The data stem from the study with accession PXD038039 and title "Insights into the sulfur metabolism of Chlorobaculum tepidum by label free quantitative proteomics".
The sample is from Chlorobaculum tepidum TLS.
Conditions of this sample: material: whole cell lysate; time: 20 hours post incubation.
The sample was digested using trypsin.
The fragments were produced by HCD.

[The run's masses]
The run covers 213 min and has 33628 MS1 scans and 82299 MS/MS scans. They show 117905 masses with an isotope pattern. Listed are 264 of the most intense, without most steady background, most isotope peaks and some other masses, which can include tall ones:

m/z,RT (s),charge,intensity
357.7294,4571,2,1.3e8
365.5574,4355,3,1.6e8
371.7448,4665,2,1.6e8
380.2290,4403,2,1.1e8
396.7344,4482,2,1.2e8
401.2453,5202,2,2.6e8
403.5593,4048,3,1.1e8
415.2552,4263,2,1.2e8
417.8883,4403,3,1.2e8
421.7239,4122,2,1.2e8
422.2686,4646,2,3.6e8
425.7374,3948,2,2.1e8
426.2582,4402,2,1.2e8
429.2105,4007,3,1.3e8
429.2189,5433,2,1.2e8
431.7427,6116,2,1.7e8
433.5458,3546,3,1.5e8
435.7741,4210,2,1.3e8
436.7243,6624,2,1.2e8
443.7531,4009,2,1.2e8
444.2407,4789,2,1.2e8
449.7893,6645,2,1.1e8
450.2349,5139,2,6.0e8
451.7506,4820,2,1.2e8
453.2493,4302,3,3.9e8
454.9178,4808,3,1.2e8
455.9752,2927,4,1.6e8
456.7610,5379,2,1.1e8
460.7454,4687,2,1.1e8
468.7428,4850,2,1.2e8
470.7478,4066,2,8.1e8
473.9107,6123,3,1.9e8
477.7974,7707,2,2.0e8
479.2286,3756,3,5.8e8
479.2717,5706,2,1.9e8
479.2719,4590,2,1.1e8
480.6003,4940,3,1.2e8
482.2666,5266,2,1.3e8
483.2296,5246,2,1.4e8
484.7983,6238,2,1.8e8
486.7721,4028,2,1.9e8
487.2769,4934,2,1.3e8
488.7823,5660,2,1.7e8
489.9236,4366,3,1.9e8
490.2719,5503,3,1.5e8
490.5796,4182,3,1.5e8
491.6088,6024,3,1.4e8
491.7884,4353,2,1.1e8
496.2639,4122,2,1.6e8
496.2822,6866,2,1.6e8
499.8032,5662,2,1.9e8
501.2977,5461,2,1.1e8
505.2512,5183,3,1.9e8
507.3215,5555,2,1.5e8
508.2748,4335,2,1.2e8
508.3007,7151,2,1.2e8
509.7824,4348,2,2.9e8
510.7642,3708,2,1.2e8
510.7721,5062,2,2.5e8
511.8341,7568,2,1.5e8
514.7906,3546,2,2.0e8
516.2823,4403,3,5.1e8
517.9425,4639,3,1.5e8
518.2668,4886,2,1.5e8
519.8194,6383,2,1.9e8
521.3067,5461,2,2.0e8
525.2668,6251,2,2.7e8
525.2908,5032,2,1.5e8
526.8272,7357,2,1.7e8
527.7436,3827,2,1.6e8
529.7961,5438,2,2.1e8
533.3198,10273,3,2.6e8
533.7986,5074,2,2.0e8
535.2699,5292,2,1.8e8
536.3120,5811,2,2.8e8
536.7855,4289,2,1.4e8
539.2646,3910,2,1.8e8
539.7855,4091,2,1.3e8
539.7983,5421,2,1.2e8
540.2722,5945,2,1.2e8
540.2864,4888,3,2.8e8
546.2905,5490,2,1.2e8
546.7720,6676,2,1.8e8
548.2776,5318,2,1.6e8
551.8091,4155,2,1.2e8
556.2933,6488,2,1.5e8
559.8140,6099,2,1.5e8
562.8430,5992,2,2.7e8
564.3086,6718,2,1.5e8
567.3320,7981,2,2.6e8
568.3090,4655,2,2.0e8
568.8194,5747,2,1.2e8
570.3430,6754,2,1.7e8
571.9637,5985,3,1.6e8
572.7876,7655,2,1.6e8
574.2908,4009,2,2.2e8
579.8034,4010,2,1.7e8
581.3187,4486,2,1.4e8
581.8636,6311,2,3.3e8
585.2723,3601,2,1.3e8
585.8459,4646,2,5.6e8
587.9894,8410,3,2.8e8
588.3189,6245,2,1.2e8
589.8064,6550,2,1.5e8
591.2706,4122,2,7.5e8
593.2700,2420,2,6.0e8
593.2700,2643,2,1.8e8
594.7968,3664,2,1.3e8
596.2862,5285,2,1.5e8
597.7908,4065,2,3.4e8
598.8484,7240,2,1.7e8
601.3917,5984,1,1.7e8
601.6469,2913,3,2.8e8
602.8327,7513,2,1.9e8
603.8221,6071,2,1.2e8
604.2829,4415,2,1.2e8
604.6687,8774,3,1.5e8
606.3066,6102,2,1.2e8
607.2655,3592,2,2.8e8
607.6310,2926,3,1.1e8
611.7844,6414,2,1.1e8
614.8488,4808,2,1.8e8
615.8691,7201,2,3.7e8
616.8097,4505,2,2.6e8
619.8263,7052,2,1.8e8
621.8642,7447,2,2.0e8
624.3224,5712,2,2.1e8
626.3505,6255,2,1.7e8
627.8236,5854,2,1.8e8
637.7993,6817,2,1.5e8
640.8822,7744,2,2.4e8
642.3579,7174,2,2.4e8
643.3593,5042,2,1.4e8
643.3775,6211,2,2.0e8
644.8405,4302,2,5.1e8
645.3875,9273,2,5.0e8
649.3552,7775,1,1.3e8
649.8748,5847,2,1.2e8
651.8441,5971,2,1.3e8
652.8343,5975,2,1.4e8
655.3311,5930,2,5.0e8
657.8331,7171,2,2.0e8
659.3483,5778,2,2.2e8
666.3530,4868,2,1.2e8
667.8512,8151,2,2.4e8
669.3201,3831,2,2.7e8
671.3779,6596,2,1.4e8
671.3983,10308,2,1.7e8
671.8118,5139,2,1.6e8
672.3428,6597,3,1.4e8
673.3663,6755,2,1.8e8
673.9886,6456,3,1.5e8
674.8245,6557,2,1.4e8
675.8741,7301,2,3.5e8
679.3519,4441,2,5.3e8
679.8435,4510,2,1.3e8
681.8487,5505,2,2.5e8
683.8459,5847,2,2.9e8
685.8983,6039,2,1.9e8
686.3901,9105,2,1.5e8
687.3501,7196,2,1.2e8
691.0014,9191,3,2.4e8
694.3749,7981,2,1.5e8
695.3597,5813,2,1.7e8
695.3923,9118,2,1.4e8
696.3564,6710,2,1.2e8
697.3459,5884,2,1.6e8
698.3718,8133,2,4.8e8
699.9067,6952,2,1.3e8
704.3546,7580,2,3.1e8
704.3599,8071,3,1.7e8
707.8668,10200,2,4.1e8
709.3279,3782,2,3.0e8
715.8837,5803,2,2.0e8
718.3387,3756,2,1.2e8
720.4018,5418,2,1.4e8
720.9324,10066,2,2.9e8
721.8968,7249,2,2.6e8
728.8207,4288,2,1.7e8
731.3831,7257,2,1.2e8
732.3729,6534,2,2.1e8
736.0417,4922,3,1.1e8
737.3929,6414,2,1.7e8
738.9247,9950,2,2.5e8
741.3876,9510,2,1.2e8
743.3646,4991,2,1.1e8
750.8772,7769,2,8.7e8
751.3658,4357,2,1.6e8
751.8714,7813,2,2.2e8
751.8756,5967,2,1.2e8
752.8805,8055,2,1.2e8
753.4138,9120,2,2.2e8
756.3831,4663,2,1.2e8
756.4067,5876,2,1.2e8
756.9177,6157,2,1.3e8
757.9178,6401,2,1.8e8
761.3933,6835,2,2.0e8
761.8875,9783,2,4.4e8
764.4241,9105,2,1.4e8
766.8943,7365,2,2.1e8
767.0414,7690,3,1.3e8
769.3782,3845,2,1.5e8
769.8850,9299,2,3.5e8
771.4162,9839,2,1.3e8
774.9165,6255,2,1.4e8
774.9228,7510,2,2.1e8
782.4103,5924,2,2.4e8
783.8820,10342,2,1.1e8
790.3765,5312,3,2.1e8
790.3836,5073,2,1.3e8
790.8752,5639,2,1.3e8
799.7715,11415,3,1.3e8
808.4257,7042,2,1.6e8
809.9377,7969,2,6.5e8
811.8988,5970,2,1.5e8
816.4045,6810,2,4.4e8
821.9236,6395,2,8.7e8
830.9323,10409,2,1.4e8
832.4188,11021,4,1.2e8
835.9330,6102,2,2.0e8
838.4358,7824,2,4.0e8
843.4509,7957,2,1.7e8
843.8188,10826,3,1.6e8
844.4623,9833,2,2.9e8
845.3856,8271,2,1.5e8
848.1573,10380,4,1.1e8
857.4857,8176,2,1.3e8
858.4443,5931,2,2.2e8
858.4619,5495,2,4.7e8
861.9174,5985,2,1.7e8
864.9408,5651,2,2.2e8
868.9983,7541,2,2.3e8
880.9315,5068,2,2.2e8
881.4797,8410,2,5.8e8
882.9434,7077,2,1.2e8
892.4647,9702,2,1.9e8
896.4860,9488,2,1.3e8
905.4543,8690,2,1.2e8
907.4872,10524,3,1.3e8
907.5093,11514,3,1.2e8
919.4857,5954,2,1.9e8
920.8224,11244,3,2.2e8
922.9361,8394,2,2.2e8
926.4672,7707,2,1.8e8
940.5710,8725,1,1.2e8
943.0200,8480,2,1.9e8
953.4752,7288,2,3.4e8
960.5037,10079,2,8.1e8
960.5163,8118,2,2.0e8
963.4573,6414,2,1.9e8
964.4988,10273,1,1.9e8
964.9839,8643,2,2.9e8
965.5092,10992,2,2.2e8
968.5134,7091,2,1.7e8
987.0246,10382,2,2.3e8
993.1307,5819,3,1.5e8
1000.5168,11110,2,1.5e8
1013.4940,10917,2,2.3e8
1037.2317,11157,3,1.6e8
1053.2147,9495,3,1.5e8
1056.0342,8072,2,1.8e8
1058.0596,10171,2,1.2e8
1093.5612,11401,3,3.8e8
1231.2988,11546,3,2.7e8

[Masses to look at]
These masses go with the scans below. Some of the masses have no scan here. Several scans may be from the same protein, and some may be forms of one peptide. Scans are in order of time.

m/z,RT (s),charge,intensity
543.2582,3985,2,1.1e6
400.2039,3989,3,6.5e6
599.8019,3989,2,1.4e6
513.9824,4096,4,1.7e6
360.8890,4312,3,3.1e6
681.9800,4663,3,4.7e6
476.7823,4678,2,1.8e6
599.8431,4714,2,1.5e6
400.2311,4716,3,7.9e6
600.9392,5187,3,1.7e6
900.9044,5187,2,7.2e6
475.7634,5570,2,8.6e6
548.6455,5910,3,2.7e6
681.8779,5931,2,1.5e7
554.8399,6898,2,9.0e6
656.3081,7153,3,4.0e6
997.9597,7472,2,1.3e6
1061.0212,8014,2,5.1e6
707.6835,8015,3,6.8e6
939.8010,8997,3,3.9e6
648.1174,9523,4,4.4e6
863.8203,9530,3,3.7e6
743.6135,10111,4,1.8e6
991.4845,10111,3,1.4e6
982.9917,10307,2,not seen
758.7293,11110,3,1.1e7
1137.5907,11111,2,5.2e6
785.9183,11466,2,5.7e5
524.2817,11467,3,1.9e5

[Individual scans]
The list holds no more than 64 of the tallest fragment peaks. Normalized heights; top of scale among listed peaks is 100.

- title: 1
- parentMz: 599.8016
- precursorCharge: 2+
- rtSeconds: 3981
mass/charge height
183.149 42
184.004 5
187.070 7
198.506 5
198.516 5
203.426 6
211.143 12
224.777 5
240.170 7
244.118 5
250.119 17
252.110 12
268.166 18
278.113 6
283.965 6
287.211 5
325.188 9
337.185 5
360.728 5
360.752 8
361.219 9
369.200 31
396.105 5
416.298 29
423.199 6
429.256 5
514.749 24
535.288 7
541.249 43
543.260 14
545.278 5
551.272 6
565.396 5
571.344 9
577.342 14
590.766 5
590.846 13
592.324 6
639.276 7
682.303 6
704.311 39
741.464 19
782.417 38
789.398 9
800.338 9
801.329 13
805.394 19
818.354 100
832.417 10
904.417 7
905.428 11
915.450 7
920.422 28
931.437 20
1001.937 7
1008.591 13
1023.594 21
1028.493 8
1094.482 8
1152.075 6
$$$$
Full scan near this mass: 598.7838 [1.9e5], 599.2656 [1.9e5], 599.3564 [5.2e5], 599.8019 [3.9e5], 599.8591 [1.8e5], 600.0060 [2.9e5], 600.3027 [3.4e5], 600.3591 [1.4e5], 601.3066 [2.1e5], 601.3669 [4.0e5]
Match: LGPINYGDGHR [confident]
Source protein: ATP-dependent zinc metalloprotease FtsH (ftsH-2, Q8KFM5)
Fragment annotation: 240.170 is a(3) | 268.166 is b(3) | 325.188 is int. PIN | 369.200 is y(3) | 514.749 is y(9)^2 | 541.249 is y(5) | 543.260 is y(10)^2 | 704.311 is y(6) | 800.338 is y(7)-18 | 801.329 is y(7)-17 | 818.354 is y(7) | 931.437 is y(8) | 1028.493 is y(9)

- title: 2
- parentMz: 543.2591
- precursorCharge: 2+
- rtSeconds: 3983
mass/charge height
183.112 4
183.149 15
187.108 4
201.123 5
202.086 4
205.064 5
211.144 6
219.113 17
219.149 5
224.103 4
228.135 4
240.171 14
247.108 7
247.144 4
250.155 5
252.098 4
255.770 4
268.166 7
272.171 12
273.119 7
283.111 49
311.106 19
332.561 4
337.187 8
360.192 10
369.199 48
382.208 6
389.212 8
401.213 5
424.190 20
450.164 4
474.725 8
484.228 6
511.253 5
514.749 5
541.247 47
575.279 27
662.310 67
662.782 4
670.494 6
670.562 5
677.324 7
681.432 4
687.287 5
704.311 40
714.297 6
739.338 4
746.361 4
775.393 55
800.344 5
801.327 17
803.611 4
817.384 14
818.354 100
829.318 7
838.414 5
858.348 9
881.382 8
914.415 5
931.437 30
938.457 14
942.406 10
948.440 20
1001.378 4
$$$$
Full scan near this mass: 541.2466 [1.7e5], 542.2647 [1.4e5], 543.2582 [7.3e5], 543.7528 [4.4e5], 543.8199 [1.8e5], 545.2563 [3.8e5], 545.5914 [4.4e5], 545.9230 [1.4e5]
Relative to scan 1, this peptide measures about 113.09 Da lighter. Recurring here: scan 1's y(3), y(5), y(6), y(7), y(8) and y(9)^2.
Match: GPINYGDGHR [confident]
Source protein: ATP-dependent zinc metalloprotease FtsH (ftsH-2, Q8KFM5)
Fragment annotation: 240.171 is a(3) | 250.155 is b(3)-18 | 268.166 is b(3) | 369.199 is y(3) | 382.208 is b(4) | 450.164 is int. NYGD | 484.228 is y(4) | 514.749 is y(9)^2 | 541.247 is y(5) | 687.287 is y(6)-17 | 704.311 is y(6) | 800.344 is y(7)-18 | 801.327 is y(7)-17 | 818.354 is y(7) | 914.415 is y(8)-17 | 931.437 is y(8)

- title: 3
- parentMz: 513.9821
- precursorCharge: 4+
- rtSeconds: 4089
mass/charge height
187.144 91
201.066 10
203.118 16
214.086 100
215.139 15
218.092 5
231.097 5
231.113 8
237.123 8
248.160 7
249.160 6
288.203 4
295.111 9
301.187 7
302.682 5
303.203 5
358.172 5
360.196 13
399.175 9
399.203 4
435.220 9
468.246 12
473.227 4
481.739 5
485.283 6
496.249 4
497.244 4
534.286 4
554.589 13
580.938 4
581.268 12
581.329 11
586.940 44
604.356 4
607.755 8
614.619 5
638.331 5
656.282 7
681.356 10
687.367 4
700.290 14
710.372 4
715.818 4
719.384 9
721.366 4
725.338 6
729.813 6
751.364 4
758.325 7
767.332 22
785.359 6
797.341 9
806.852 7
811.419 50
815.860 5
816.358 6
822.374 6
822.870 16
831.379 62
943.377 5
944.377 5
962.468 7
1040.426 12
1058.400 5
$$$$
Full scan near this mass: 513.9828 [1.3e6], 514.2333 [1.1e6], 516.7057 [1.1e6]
Match: FM[Oxidation]PPDRDTDQDDRFPGK [fairly confident]
Source protein: ATP-dependent zinc metalloprotease FtsH (ftsH-2, Q8KFM5)
Fragment annotation: 231.113 is b(2)-64 | 295.111 is b(2) | 301.187 is y(3) | 302.682 is y(5)^2 | 360.196 is y(6)^2 | 473.227 is y(8)-17^2 | 481.739 is y(8)^2 | 554.589 is y(14)^3 | 581.268 is y(10)-17^2 | 586.940 is y(15)^3 | 604.356 is y(5) | 700.290 is int. PDRDTD | 719.384 is y(6) | 725.338 is y(12)^2 | 822.374 is y(14)-18^2 | 822.870 is y(14)-17^2 | 831.379 is y(14)^2 | 962.468 is y(8)
Looks chimeric with: TITEIGYTK (2+), giving 215.139 is b(2) | 248.160 is y(2) | 468.246 is y(4) | 581.329 is y(5) | 710.372 is y(6) | 811.419 is y(7)

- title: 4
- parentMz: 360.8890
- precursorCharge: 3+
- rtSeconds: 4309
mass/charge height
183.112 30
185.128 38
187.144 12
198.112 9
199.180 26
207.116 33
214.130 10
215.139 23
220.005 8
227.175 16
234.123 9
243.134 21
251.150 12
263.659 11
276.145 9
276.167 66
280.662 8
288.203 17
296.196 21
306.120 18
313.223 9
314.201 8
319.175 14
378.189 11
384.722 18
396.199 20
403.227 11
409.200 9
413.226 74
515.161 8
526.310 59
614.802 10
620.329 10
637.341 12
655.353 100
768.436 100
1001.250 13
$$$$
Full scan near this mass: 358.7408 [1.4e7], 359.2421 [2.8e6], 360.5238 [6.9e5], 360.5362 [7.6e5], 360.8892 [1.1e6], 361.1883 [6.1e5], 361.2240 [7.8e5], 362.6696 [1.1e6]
Match: KAILEIHTR [confident]
Source protein: ATP-dependent zinc metalloprotease FtsH (ftsH-2, Q8KFM5)
Fragment annotation: 183.112 is b(2)-17 | 185.128 is int. AI | 198.112 is y(3)-18^2 | 199.180 is int. IL-28 | 207.116 is y(3)^2 | 215.139 is int. LE-28 | 227.175 is int. IL | 243.134 is int. LE | 251.150 is int. IH | 263.659 is y(4)^2 | 276.167 is y(2) | 296.196 is b(3)-17 | 313.223 is b(3) | 319.175 is y(5)-18^2 | 384.722 is y(6)^2 | 396.199 is y(3)-17 | 413.226 is y(3) | 526.310 is y(4) | 637.341 is y(5)-18 | 655.353 is y(5) | 768.436 is y(6)

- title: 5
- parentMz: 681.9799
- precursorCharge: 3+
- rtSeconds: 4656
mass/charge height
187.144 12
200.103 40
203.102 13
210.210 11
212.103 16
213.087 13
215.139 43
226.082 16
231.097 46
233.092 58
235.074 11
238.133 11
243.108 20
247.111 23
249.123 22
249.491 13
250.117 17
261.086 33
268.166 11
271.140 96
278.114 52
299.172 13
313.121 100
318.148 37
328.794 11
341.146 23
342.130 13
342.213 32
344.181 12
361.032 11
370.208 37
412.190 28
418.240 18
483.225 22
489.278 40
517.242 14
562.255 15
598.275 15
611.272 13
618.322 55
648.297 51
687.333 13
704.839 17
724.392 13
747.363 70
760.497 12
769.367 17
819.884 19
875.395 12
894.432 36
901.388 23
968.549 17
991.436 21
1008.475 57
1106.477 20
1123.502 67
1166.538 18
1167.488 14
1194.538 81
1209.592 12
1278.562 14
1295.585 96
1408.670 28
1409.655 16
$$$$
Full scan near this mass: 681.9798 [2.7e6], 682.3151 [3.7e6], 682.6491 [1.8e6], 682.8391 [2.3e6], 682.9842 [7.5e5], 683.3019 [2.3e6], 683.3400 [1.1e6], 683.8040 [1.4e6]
Match: YNQTEITADNFEEARDK [confident]
Source protein: ATP-dependent zinc metalloprotease FtsH (ftsH-2, Q8KFM5)
Fragment annotation: 187.144 is int. IT-28 | 203.102 is int. TE-28 | 213.087 is int. TE-18 | 215.139 is int. IT | 231.097 is int. TE | 243.108 is int. NQ | 250.117 is a(2) | 261.086 is b(2)-17 | 278.114 is b(2) | 344.181 is int. TEI | 418.240 is y(3) | 489.278 is y(4) | 562.255 is y(9)^2 | 618.322 is y(5) | 648.297 is y(11)^2 | 704.839 is y(12)^2 | 747.363 is y(6) | 769.367 is y(13)^2 | 819.884 is y(14)^2 | 875.395 is y(15)-17^2 | 894.432 is y(7) | 1008.475 is y(8) | 1106.477 is y(9)-17 | 1123.502 is y(9) | 1194.538 is y(10) | 1278.562 is y(11)-17 | 1295.585 is y(11) | 1408.670 is y(12)

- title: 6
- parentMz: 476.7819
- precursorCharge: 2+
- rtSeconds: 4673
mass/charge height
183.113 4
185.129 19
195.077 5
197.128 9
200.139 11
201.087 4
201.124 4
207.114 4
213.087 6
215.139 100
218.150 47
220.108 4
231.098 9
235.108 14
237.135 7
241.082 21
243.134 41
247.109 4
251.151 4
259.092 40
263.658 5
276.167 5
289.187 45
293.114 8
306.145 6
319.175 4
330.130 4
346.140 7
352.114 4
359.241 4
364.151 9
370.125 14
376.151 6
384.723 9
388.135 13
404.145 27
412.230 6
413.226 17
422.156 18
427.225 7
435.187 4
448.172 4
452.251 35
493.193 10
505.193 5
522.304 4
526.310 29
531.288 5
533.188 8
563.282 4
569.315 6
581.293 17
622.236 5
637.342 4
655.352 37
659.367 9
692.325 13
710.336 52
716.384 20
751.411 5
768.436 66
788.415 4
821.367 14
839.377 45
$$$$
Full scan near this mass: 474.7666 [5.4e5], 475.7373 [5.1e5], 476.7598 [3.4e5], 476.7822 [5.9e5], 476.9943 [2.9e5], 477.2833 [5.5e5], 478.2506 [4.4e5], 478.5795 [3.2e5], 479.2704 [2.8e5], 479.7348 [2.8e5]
Relative to scan 4, this peptide measures about 128.10 Da lighter. Recurring here: that scan's y(2), y(3), y(4), y(4)^2, y(5), y(6) and y(6)^2. Moved by the same mass: scan 4's b(3) to 185.129 (b(2) here).
Match: AILEIHTR [confident]
Source protein: ATP-dependent zinc metalloprotease FtsH (ftsH-2, Q8KFM5)
Fragment annotation: 185.129 is b(2) | 263.658 is y(4)^2 | 276.167 is y(2) | 319.175 is y(5)-18^2 | 384.723 is y(6)^2 | 413.226 is y(3) | 526.310 is y(4) | 637.342 is y(5)-18 | 655.352 is y(5) | 751.411 is y(6)-17 | 768.436 is y(6)

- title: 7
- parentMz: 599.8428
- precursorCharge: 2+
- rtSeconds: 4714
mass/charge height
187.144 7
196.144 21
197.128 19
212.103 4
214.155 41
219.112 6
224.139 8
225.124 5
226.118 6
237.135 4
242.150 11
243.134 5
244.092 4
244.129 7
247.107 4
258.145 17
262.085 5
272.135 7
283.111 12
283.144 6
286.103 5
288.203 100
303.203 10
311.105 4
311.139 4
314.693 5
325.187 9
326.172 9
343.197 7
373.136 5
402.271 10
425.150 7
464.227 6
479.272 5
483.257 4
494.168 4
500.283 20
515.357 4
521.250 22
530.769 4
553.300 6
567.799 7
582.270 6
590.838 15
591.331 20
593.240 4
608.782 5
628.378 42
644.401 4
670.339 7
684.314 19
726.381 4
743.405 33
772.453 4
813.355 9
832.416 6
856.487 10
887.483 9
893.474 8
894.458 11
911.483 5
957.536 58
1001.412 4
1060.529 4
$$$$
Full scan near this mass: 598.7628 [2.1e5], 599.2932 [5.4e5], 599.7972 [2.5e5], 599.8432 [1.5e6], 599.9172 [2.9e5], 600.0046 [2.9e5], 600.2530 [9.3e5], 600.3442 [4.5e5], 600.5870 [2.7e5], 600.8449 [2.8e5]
Match: QITIDKPDIR [confident]
Source protein: ATP-dependent zinc metalloprotease FtsH (ftsH-2, Q8KFM5)
Fragment annotation: 214.155 is a(2) | 224.139 is b(2)-18 | 225.124 is b(2)-17 | 242.150 is b(2) | 244.129 is int. DK | 288.203 is y(2) | 314.693 is y(5)^2 | 325.187 is b(3)-18 | 326.172 is b(3)-17 | 343.197 is b(3) | 479.272 is y(8)^2 | 483.257 is y(4)-17 | 500.283 is y(4) | 553.300 is b(5)-18 | 590.838 is prec-18^2 | 591.331 is prec-17^2 | 628.378 is y(5) | 726.381 is y(6)-17 | 743.405 is y(6) | 856.487 is y(7) | 893.474 is b(8)-18 | 894.458 is b(8)-17 | 911.483 is b(8) | 957.536 is y(8)
Looks chimeric with: M[Oxidation]YDQEIVGVK (2+), giving 303.203 is y(3) | 311.105 is b(2) | 402.271 is y(4) | 515.357 is y(5) | 644.401 is y(6) | 772.453 is y(7) | 887.483 is y(8)

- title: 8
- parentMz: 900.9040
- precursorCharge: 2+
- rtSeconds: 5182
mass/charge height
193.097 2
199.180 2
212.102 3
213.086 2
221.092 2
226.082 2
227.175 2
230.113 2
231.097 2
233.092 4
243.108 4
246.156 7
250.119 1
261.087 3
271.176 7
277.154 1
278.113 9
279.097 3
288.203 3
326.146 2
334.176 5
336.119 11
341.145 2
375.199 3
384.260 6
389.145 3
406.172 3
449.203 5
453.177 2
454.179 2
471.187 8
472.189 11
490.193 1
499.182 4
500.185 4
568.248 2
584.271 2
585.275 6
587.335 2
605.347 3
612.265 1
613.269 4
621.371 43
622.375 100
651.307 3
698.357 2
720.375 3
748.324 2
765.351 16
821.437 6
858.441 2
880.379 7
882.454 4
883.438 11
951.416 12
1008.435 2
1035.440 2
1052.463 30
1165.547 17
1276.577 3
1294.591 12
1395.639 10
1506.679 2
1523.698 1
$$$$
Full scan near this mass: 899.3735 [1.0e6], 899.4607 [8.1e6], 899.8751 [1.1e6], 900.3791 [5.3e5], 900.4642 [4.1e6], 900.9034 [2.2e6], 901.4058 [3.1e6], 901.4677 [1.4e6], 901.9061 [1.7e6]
Against scan 5, this peptide measures about 243.12 Da lighter. Shared peaks include scan 5's b(2). Moved by the same mass: that scan's y(4) to 246.156 (y(2) here), y(5) to 375.199 (y(3) here), y(7) to 651.307 (y(5) here), y(8) to 765.351 (y(6) here), y(9) to 880.379 (y(7) here).
Match: YNQTEITADNFEEAR [confident]
Source protein: ATP-dependent zinc metalloprotease FtsH (ftsH-2, Q8KFM5)
Fragment annotation: 246.156 is y(2) | 250.119 is a(2) | 261.087 is b(2)-17 | 278.113 is b(2) | 375.199 is y(3) | 389.145 is b(3)-17 | 406.172 is b(3) | 490.193 is b(4)-17 | 651.307 is y(5) | 748.324 is y(6)-17 | 765.351 is y(6) | 880.379 is y(7) | 951.416 is y(8) | 1035.440 is y(9)-17 | 1052.463 is y(9) | 1165.547 is y(10) | 1276.577 is y(11)-18 | 1294.591 is y(11) | 1395.639 is y(12) | 1506.679 is y(13)-17 | 1523.698 is y(13)

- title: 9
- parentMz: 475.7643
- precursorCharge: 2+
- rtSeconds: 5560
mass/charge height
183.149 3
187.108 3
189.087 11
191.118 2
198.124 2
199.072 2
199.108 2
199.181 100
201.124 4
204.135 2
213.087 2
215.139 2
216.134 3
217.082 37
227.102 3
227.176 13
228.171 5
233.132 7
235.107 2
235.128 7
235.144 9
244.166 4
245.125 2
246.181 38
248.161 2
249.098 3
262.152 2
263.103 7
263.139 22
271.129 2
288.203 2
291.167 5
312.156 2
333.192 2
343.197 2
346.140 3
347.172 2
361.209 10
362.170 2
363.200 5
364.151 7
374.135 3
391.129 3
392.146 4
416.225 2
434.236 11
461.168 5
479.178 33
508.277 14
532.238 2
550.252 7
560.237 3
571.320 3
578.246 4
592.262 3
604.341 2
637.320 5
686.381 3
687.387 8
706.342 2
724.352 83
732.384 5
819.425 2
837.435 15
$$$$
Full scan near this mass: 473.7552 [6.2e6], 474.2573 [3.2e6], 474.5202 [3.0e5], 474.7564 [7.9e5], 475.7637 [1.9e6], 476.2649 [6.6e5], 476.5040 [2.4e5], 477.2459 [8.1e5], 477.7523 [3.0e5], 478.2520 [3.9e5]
Match: LISEFDVK [confident]
Source protein: ATP-dependent zinc metalloprotease FtsH (ftsH-2, Q8KFM5)
Fragment annotation: 189.087 is int. SE-28 | 199.072 is int. SE-18 | 199.181 is a(2) | 201.124 is int. IS | 217.082 is int. SE | 227.176 is b(2) | 228.171 is y(2)-18 | 235.107 is int. FD-28 | 246.181 is y(2) | 263.103 is int. FD | 343.197 is y(3)-18 | 346.140 is int. SEF-18 | 361.209 is y(3) | 362.170 is int. FDV | 364.151 is int. SEF | 374.135 is int. EFD-18 | 392.146 is int. EFD | 479.178 is int. SEFD | 508.277 is y(4) | 637.320 is y(5) | 706.342 is y(6)-18 | 724.352 is y(6) | 819.425 is y(7)-18 | 837.435 is y(7)

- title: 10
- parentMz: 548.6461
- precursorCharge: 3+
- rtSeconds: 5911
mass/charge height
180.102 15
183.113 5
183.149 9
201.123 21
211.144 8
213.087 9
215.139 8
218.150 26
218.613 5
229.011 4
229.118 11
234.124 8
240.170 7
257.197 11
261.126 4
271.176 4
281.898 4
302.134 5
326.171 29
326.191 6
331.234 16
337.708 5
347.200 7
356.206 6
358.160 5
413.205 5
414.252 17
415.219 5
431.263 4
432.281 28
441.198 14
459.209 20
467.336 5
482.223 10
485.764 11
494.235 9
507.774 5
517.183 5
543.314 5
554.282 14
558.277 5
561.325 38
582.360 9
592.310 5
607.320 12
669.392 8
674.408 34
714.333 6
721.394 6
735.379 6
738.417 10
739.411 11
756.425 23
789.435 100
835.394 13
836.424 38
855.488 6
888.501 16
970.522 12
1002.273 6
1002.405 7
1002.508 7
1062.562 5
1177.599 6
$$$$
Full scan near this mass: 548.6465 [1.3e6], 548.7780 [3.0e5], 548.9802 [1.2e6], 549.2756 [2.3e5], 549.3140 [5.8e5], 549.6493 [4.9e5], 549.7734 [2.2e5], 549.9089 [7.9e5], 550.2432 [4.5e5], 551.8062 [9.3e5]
Match: KKPLDSSVDLETIAK [confident]
Source protein: ATP-dependent zinc metalloprotease FtsH (ftsH-2, Q8KFM5)
Fragment annotation: 183.149 is int. PL-28 | 201.123 is y(2)-17 | 211.144 is int. PL | 215.139 is int. TI | 218.150 is y(2) | 229.118 is int. LD | 240.170 is b(2)-17 | 257.197 is b(2) | 302.134 is int. SVD | 326.171 is int. PLD | 326.191 is b(6)-18^2 | 331.234 is y(3) | 337.708 is y(6)^2 | 358.160 is int. DLE | 413.205 is int. PLDS | 415.219 is int. SVDL | 432.281 is y(4) | 459.209 is int. DLET | 467.336 is b(4) | 485.764 is b(9)^2 | 543.314 is y(5)-18 | 561.325 is y(5) | 582.360 is b(5) | 669.392 is b(6) | 674.408 is y(6) | 738.417 is b(7)-18 | 756.425 is b(7) | 789.435 is y(7) | 855.488 is b(8) | 888.501 is y(8) | 970.522 is b(9) | 1062.562 is y(10) | 1177.599 is y(11)
Looks chimeric with: LM[Oxidation]TQLFGDR (2+), giving 261.126 is b(2) | 494.235 is y(4) | 607.320 is y(5) | 735.379 is y(6) | 836.424 is y(7)

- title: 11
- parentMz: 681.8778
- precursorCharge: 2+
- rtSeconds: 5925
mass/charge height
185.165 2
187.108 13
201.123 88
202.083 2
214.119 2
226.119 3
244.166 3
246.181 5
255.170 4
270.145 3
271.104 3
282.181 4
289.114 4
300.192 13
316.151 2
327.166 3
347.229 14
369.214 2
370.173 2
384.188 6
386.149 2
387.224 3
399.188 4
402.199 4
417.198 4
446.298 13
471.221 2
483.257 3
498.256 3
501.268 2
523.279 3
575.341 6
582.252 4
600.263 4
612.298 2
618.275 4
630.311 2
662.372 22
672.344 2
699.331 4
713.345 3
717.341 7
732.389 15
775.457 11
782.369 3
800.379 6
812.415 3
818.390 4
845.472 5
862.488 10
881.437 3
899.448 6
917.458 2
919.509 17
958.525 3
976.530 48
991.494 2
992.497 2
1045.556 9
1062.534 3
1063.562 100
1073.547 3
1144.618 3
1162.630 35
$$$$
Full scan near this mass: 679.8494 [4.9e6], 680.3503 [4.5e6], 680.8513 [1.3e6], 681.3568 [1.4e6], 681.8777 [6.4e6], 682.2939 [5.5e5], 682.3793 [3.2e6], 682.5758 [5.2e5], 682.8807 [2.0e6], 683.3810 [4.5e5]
Match: SIVSGGSLSEVTVK [confident]
Source protein: ATP-dependent zinc metalloprotease FtsH (ftsH-2, Q8KFM5)
Fragment annotation: 187.108 is int. VS | 201.123 is b(2) | 202.083 is int. SGG | 246.181 is y(2) | 282.181 is b(3)-18 | 289.114 is int. SGGS | 300.192 is b(3) | 316.151 is int. SEV | 347.229 is y(3) | 369.214 is b(4)-18 | 387.224 is b(4) | 417.198 is int. SLSE | 446.298 is y(4) | 483.257 is b(6)-18 | 501.268 is b(6) | 523.279 is y(11)-18^2 | 575.341 is y(5) | 662.372 is y(6) | 775.457 is y(7) | 862.488 is y(8) | 899.448 is b(10)-18 | 917.458 is b(10) | 919.509 is y(9) | 958.525 is y(10)-18 | 976.530 is y(10) | 1045.556 is y(11)-18 | 1063.562 is y(11) | 1144.618 is y(12)-18 | 1162.630 is y(12)

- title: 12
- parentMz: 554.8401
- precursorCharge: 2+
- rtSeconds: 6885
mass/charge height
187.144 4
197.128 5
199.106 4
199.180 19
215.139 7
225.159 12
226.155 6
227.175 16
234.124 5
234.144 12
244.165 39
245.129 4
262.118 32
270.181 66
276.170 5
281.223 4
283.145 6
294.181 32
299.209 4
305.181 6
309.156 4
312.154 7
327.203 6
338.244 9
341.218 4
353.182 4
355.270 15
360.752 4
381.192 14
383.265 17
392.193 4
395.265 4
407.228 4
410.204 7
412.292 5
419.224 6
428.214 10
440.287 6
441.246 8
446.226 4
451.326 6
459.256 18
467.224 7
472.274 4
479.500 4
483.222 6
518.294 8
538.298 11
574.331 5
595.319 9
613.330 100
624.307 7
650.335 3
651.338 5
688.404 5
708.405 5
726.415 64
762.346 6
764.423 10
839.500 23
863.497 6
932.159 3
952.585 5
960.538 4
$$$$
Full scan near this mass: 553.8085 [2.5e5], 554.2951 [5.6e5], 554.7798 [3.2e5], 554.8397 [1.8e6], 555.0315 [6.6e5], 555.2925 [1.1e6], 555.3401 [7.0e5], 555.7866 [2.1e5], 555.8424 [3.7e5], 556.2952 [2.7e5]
Match: GVLLLGPPGTGK [confident]
Source protein: ATP-dependent zinc metalloprotease FtsH (ftsH-2, Q8KFM5)
Fragment annotation: 199.180 is int. LL-28 | 227.175 is int. LL | 270.181 is b(3) | 305.181 is y(3) | 309.156 is int. GPPG | 353.182 is int. PPGT | 355.270 is a(4) | 383.265 is b(4) | 410.204 is int. PPGTG | 441.246 is y(5)-18 | 459.256 is y(5) | 538.298 is y(6)-18 | 595.319 is y(7)-18 | 613.330 is y(7) | 708.405 is y(8)-18 | 726.415 is y(8) | 839.500 is y(9) | 952.585 is y(10)

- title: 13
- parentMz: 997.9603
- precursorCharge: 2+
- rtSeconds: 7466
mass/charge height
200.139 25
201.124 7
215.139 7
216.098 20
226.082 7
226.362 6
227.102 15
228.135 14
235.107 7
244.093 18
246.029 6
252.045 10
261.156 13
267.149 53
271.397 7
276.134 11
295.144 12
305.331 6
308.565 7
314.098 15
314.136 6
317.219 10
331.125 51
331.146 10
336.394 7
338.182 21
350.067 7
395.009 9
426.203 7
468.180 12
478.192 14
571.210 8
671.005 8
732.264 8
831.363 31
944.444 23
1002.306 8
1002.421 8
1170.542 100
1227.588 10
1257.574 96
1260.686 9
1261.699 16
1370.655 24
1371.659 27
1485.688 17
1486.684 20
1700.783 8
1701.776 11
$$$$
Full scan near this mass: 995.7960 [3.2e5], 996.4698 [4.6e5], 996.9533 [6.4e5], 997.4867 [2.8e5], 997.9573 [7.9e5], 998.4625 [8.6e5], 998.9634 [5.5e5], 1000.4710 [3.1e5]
Match: FFSQDISPEISYNEYR [confident]
Source protein: ATP-dependent zinc metalloprotease FtsH (ftsH-2, Q8KFM5)
Fragment annotation: 201.124 is int. IS | 216.098 is int. SQ | 227.102 is int. PE | 235.107 is int. FS | 244.093 is int. QD | 267.149 is a(2) | 295.144 is b(2) | 314.136 is int. SPE | 331.125 is int. SQD | 338.182 is y(2) | 478.192 is int. FSQD | 831.363 is y(6) | 944.444 is y(7) | 1170.542 is y(9) | 1257.574 is y(10) | 1370.655 is y(11) | 1371.659 is y(11) isotope | 1485.688 is y(12) | 1486.684 is y(12) isotope | 1700.783 is y(14) | 1701.776 is y(14) isotope

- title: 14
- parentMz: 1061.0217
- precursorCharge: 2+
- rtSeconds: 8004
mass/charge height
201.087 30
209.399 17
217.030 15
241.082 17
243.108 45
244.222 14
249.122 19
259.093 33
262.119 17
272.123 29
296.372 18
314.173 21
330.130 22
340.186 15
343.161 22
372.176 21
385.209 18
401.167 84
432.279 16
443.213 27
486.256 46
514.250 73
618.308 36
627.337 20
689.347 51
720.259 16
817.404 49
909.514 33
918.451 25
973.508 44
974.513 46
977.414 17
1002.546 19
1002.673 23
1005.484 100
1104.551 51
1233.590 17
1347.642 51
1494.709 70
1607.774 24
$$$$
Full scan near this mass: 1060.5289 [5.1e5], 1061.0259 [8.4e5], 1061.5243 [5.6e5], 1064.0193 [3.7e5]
Match: AAEELIFNEVSTGAANDIEK [confident]
Source protein: ATP-dependent zinc metalloprotease FtsH (ftsH-2, Q8KFM5)
Fragment annotation: 201.087 is int. AE | 241.082 is int. EE-18 | 259.093 is int. EE | 262.119 is int. FN | 272.123 is b(3) | 330.130 is int. AEE | 343.161 is int. NEV | 372.176 is int. EEL | 401.167 is b(4) | 443.213 is int. AEEL | 486.256 is y(4)-18 | 514.250 is b(5) | 618.308 is y(5) | 627.337 is b(6) | 689.347 is y(6) | 817.404 is y(8) | 918.451 is y(9) | 1005.484 is y(10) | 1104.551 is y(11) | 1233.590 is y(12) | 1347.642 is y(13) | 1494.709 is y(14)

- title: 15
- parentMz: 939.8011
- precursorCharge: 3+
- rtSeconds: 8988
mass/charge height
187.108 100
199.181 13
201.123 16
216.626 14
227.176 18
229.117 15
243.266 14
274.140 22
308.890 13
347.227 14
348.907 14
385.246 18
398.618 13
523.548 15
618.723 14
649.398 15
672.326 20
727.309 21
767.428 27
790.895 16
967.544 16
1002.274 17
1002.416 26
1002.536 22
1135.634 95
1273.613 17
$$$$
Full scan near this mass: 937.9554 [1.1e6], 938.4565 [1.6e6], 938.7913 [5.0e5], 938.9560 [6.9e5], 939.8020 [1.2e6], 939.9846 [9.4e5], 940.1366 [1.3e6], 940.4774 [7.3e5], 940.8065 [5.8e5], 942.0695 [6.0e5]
Match: LIEKESLDSEEIDAIVSSETAVANSPA [tentative]
Source protein: ATP-dependent zinc metalloprotease FtsH (ftsH-2, Q8KFM5), if the peptide is right
Fragment annotation: 187.108 is y(2) | 199.181 is a(2) | 227.176 is b(2) | 274.140 is y(3) | 1273.613 is b(11)

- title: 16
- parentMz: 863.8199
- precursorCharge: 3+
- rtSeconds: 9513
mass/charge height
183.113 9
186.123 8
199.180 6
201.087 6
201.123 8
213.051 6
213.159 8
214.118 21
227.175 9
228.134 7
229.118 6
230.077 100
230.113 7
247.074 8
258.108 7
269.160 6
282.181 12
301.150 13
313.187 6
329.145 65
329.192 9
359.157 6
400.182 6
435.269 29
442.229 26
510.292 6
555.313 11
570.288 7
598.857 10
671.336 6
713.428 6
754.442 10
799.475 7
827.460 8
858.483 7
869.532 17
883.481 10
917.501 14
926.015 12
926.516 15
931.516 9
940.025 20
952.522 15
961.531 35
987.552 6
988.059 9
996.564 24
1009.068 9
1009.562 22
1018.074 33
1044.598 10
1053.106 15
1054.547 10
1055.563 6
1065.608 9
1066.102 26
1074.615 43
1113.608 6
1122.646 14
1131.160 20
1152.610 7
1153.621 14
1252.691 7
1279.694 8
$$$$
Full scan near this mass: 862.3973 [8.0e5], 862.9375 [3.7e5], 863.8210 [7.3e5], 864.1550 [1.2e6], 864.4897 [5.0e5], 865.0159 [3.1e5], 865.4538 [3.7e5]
Match: DNVILIAATNRPDVLDSALLRPGR [fairly confident]
Source protein: ATP-dependent zinc metalloprotease FtsH (ftsH-2, Q8KFM5)
Fragment annotation: 186.123 is int. NV-28 | 199.180 is int. IL-28 | 201.123 is int. LD-28 | 213.051 is b(2)-17 | 213.159 is int. VI | 214.118 is int. NV | 227.175 is int. IL | 229.118 is int. LD | 230.077 is b(2) | 301.150 is a(3) | 329.145 is b(3) | 329.192 is y(3) | 435.269 is y(8)^2 | 442.229 is b(4) | 555.313 is b(5) | 598.857 is y(11)^2 | 754.442 is y(21)^3 | 869.532 is y(8) | 917.501 is y(17)-17^2 | 926.015 is y(17)^2 | 926.516 is y(17)^2 isotope | 952.522 is y(18)-18^2 | 961.531 is y(18)^2 | 1009.068 is y(19)-18^2 | 1009.562 is y(19)-17^2 | 1018.074 is y(19)^2 | 1065.608 is y(20)-18^2 | 1066.102 is y(20)-17^2 | 1074.615 is y(20)^2 | 1122.646 is y(21)-17^2 | 1131.160 is y(21)^2

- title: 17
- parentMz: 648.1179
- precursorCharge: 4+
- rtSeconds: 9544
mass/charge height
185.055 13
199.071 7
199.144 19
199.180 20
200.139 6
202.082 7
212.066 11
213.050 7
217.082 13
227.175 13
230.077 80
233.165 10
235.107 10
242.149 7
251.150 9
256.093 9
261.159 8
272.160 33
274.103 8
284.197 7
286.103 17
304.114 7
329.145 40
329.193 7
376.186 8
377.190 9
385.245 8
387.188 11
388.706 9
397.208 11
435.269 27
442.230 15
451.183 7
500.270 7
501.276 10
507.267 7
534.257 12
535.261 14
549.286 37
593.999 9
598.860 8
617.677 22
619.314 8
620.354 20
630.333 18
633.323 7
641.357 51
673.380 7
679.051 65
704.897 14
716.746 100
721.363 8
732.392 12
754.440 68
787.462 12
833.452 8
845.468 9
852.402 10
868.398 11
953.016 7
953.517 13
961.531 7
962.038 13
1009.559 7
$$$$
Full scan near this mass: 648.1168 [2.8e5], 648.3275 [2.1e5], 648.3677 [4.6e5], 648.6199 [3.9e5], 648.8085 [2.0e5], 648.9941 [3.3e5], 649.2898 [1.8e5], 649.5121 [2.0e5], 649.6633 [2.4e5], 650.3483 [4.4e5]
Same neutral mass as scan 16, in a different charge state. Recurring here: that scan's b(2), b(3), b(4), y(3), y(8)^2, y(11)^2 and y(18)^2.
Match: DNVILIAATNRPDVLDSALLRPGR [fairly confident]
Source protein: ATP-dependent zinc metalloprotease FtsH (ftsH-2, Q8KFM5)
Fragment annotation: 199.180 is int. IL-28 | 202.082 is a(2) | 212.066 is b(2)-18 | 213.050 is b(2)-17 | 227.175 is int. IL | 230.077 is b(2) | 256.093 is int. DSA-18 | 272.160 is int. SAL | 274.103 is int. DSA | 329.145 is b(3) | 329.193 is y(3) | 385.245 is int. SALL | 387.188 is int. LDSA | 435.269 is y(8)^2 | 442.230 is b(4) | 593.999 is y(16)^3 | 598.860 is y(11)^2 | 617.677 is y(17)^3 | 641.357 is y(18)^3 | 679.051 is y(19)^3 | 704.897 is y(13)^2 | 716.746 is y(20)^3 | 787.462 is y(22)^3 | 953.016 is y(18)-17^2 | 953.517 is y(18)-17^2 isotope | 961.531 is y(18)^2 | 962.038 is y(18)^2 isotope | 1009.559 is y(19)-17^2

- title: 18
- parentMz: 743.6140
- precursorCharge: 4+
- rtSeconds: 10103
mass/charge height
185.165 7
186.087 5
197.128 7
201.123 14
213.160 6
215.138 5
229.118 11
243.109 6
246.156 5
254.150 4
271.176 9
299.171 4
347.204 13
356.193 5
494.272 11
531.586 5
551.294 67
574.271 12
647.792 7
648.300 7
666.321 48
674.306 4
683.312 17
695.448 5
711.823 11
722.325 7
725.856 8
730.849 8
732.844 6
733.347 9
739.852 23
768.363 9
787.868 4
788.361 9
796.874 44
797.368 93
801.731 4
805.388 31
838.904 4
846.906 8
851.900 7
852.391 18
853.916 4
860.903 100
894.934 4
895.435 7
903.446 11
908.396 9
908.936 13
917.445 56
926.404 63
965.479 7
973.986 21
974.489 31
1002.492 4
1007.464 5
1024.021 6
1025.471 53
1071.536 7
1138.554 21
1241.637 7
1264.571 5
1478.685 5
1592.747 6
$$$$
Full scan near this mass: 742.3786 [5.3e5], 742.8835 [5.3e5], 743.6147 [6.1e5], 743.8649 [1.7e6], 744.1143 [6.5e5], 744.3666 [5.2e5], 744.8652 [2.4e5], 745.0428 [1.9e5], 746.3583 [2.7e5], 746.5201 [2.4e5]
Match: GAGLGGGHDEREQTLNQLLVEMDGFTAR [confident]
Source protein: ATP-dependent zinc metalloprotease FtsH (ftsH-2, Q8KFM5)
Fragment annotation: 185.165 is int. LV-28 | 186.087 is b(3) | 197.128 is int. TL-18 | 201.123 is int. VE-28 | 213.160 is int. LV | 215.138 is int. TL | 229.118 is int. VE | 243.109 is int. NQ | 246.156 is y(2) | 271.176 is a(4) | 299.171 is b(4) | 347.204 is y(3) | 356.193 is b(5) | 494.272 is y(4) | 531.586 is b(16)^3 | 551.294 is y(5) | 574.271 is b(17)^3 | 666.321 is y(6) | 674.306 is b(14)-18^2 | 683.312 is b(14)^2 | 722.325 is b(9) | 730.849 is b(15)-18^2 | 739.852 is b(15)^2 | 787.868 is b(16)-18^2 | 788.361 is b(16)-17^2 | 796.874 is b(16)^2 | 797.368 is y(7) | 851.900 is b(17)-18^2 | 852.391 is b(17)-17^2 | 860.903 is b(17)^2 | 908.396 is y(8)-18 | 908.936 is b(18)-17^2 | 917.445 is b(18)^2 | 926.404 is y(8) | 965.479 is b(19)-17^2 | 973.986 is b(19)^2 | 974.489 is b(19)^2 isotope | 1007.464 is b(11) | 1025.471 is y(9) | 1138.554 is y(10) | 1264.571 is b(13) | 1592.747 is b(16)

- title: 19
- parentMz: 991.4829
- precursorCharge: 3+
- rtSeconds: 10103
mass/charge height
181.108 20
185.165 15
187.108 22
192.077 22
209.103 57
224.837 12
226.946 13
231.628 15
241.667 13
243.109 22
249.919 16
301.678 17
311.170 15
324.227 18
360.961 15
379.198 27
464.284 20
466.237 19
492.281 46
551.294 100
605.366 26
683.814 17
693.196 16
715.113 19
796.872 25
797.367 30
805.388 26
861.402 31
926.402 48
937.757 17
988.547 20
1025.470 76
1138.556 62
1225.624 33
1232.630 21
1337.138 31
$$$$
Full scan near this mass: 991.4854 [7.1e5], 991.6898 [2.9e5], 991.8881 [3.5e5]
Match: GAGLGGGHDEREQTLNQLLVEMDGFTAR as its M+1 isotope [fairly confident]
Source protein: ATP-dependent zinc metalloprotease FtsH (ftsH-2, Q8KFM5)
Fragment annotation: 551.294 is y(5) | 796.872 is b(16)^2 | 797.367 is y(7) | 926.402 is y(8) | 1025.470 is y(9) | 1138.556 is y(10) | 1337.138 is y(24)^2

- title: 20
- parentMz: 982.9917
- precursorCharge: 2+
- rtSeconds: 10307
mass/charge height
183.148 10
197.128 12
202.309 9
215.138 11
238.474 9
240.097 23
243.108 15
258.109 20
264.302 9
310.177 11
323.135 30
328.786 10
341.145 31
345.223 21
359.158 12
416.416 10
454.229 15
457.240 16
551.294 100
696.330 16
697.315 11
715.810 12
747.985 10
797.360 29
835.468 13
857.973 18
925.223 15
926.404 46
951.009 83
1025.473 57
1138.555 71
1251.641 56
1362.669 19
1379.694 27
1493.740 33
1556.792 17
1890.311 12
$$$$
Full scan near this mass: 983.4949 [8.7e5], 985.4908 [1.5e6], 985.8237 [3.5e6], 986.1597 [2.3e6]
Against scan 18, this peptide measures about 1006.46 Da lighter. The peaks in common include scan 18's y(5), y(7), y(8), y(9) and y(10). Shifted by that mass: scan 18's b(13) to 258.109 (b(2) here).
Match: EQTLNQLLVEMDGFTAR [confident]
Source protein: ATP-dependent zinc metalloprotease FtsH (ftsH-2, Q8KFM5)
Fragment annotation: 197.128 is int. TL-18 | 215.138 is int. TL | 240.097 is b(2)-18 | 243.108 is int. NQ | 258.109 is b(2) | 341.145 is b(3)-18 | 359.158 is b(3) | 454.229 is b(4)-18 | 457.240 is int. QTLN | 551.294 is y(5) | 696.330 is b(6)-18 | 697.315 is b(6)-17 | 797.360 is y(7) | 926.404 is y(8) | 1025.473 is y(9) | 1138.555 is y(10) | 1251.641 is y(11) | 1362.669 is y(12)-17 | 1379.694 is y(12) | 1493.740 is y(13)

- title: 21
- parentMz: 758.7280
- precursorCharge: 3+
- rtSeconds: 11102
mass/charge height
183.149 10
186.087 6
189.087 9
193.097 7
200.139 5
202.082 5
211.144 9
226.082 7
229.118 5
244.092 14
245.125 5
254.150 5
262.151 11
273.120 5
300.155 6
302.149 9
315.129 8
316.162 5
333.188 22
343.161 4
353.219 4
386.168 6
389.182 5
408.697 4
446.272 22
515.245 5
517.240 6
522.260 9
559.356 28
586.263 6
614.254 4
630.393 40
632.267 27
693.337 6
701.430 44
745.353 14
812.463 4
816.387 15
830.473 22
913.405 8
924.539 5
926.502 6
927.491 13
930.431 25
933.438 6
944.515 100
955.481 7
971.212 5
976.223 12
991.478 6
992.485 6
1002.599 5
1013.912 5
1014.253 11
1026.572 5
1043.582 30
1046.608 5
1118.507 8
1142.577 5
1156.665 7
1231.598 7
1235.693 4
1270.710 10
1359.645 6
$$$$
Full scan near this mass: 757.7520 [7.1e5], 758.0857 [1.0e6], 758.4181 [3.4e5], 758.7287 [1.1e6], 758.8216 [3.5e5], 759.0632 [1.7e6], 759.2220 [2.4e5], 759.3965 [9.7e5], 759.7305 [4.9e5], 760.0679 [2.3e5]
Match: STPGFSGADLANLVNEAALLASR [confident]
Source protein: ATP-dependent zinc metalloprotease FtsH (ftsH-2, Q8KFM5)
Fragment annotation: 186.087 is int. AN | 189.087 is b(2) | 226.082 is int. NE-18 | 229.118 is int. DL | 244.092 is int. NE | 245.125 is y(2)-17 | 262.151 is y(2) | 300.155 is int. ADL | 302.149 is int. PGF | 315.129 is int. NEA | 316.162 is y(3)-17 | 333.188 is y(3) | 343.161 is b(4) | 386.168 is int. NEAA | 389.182 is int. PGFS | 446.272 is y(4) | 517.240 is int. PGFSGA | 559.356 is y(5) | 630.393 is y(6) | 701.430 is y(7) | 812.463 is y(8)-18 | 830.473 is y(8) | 926.502 is y(9)-18 | 927.491 is y(9)-17 | 933.438 is b(10) | 944.515 is y(9) | 1043.582 is y(10) | 1118.507 is b(12) | 1156.665 is y(11) | 1231.598 is b(13) | 1270.710 is y(12)

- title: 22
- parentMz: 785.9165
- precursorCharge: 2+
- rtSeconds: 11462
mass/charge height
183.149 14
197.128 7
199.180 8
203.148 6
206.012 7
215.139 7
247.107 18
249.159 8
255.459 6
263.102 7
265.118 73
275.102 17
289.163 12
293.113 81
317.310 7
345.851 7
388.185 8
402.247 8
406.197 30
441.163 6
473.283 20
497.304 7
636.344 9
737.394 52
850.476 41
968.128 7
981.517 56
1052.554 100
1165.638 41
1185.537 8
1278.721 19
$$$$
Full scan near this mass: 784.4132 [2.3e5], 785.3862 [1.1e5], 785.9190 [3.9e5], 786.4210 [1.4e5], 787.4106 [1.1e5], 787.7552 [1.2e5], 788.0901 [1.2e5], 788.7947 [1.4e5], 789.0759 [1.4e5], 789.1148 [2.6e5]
Match: EYLIAMITYALGGR [confident]
Source protein: ATP-dependent zinc metalloprotease FtsH (ftsH-2, Q8KFM5)
Fragment annotation: 197.128 is int. IT-18 | 215.139 is int. IT | 265.118 is a(2) | 275.102 is b(2)-18 | 289.163 is y(3) | 293.113 is b(2) | 388.185 is b(3)-18 | 402.247 is y(4) | 406.197 is b(3) | 473.283 is y(5) | 636.344 is y(6) | 737.394 is y(7) | 850.476 is y(8) | 981.517 is y(9) | 1052.554 is y(10) | 1165.638 is y(11) | 1278.721 is y(12)

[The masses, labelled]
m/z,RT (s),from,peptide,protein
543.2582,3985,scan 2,GPINYGDGHR,ftsH-2
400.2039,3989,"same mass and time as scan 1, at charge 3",LGPINYGDGHR,ftsH-2
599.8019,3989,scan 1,LGPINYGDGHR,ftsH-2
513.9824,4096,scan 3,FM[Oxidation]PPDRDTDQDDRFPGK,ftsH-2
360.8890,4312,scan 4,KAILEIHTR,ftsH-2
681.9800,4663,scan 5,YNQTEITADNFEEARDK,ftsH-2
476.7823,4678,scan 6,AILEIHTR,ftsH-2
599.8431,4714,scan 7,QITIDKPDIR,ftsH-2
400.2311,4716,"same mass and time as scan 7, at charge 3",QITIDKPDIR,ftsH-2
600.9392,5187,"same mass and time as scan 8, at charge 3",YNQTEITADNFEEAR,ftsH-2
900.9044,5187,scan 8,YNQTEITADNFEEAR,ftsH-2
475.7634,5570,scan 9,LISEFDVK,ftsH-2
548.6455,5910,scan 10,KKPLDSSVDLETIAK,ftsH-2
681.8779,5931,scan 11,SIVSGGSLSEVTVK,ftsH-2
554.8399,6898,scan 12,GVLLLGPPGTGK,ftsH-2
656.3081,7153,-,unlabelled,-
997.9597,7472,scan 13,FFSQDISPEISYNEYR,ftsH-2
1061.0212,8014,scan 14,AAEELIFNEVSTGAANDIEK,ftsH-2
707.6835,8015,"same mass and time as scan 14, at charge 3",AAEELIFNEVSTGAANDIEK,ftsH-2
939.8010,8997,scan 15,LIEKESLDSEEIDAIVSSETAVANSPA (uncertain),"ftsH-2, if the peptide is right"
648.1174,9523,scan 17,DNVILIAATNRPDVLDSALLRPGR,ftsH-2
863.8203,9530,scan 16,DNVILIAATNRPDVLDSALLRPGR,ftsH-2
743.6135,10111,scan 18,GAGLGGGHDEREQTLNQLLVEMDGFTAR,ftsH-2
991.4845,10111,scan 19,GAGLGGGHDEREQTLNQLLVEMDGFTAR as its M+1 isotope,ftsH-2
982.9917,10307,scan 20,EQTLNQLLVEMDGFTAR,ftsH-2
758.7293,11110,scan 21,STPGFSGADLANLVNEAALLASR,ftsH-2
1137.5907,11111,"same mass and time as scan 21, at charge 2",STPGFSGADLANLVNEAALLASR,ftsH-2
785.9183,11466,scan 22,EYLIAMITYALGGR,ftsH-2
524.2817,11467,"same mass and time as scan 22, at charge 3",EYLIAMITYALGGR,ftsH-2

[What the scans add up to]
- Scans 1, 2, 3, 4, 5, 6, 7, 8, 9, 10, 11, 12, 13, 14, 16, 17, 18, 19, 20, 21 and 22: 19 peptides of ATP-dependent zinc metalloprotease FtsH (ftsH-2, Q8KFM5). These scans cover residues 19-35, 62-91, 198-205, 244-255, 318-369, 373-382, 385-448, 517-550 and 568-578 of its 659 residues. Scan 15 may belong here too.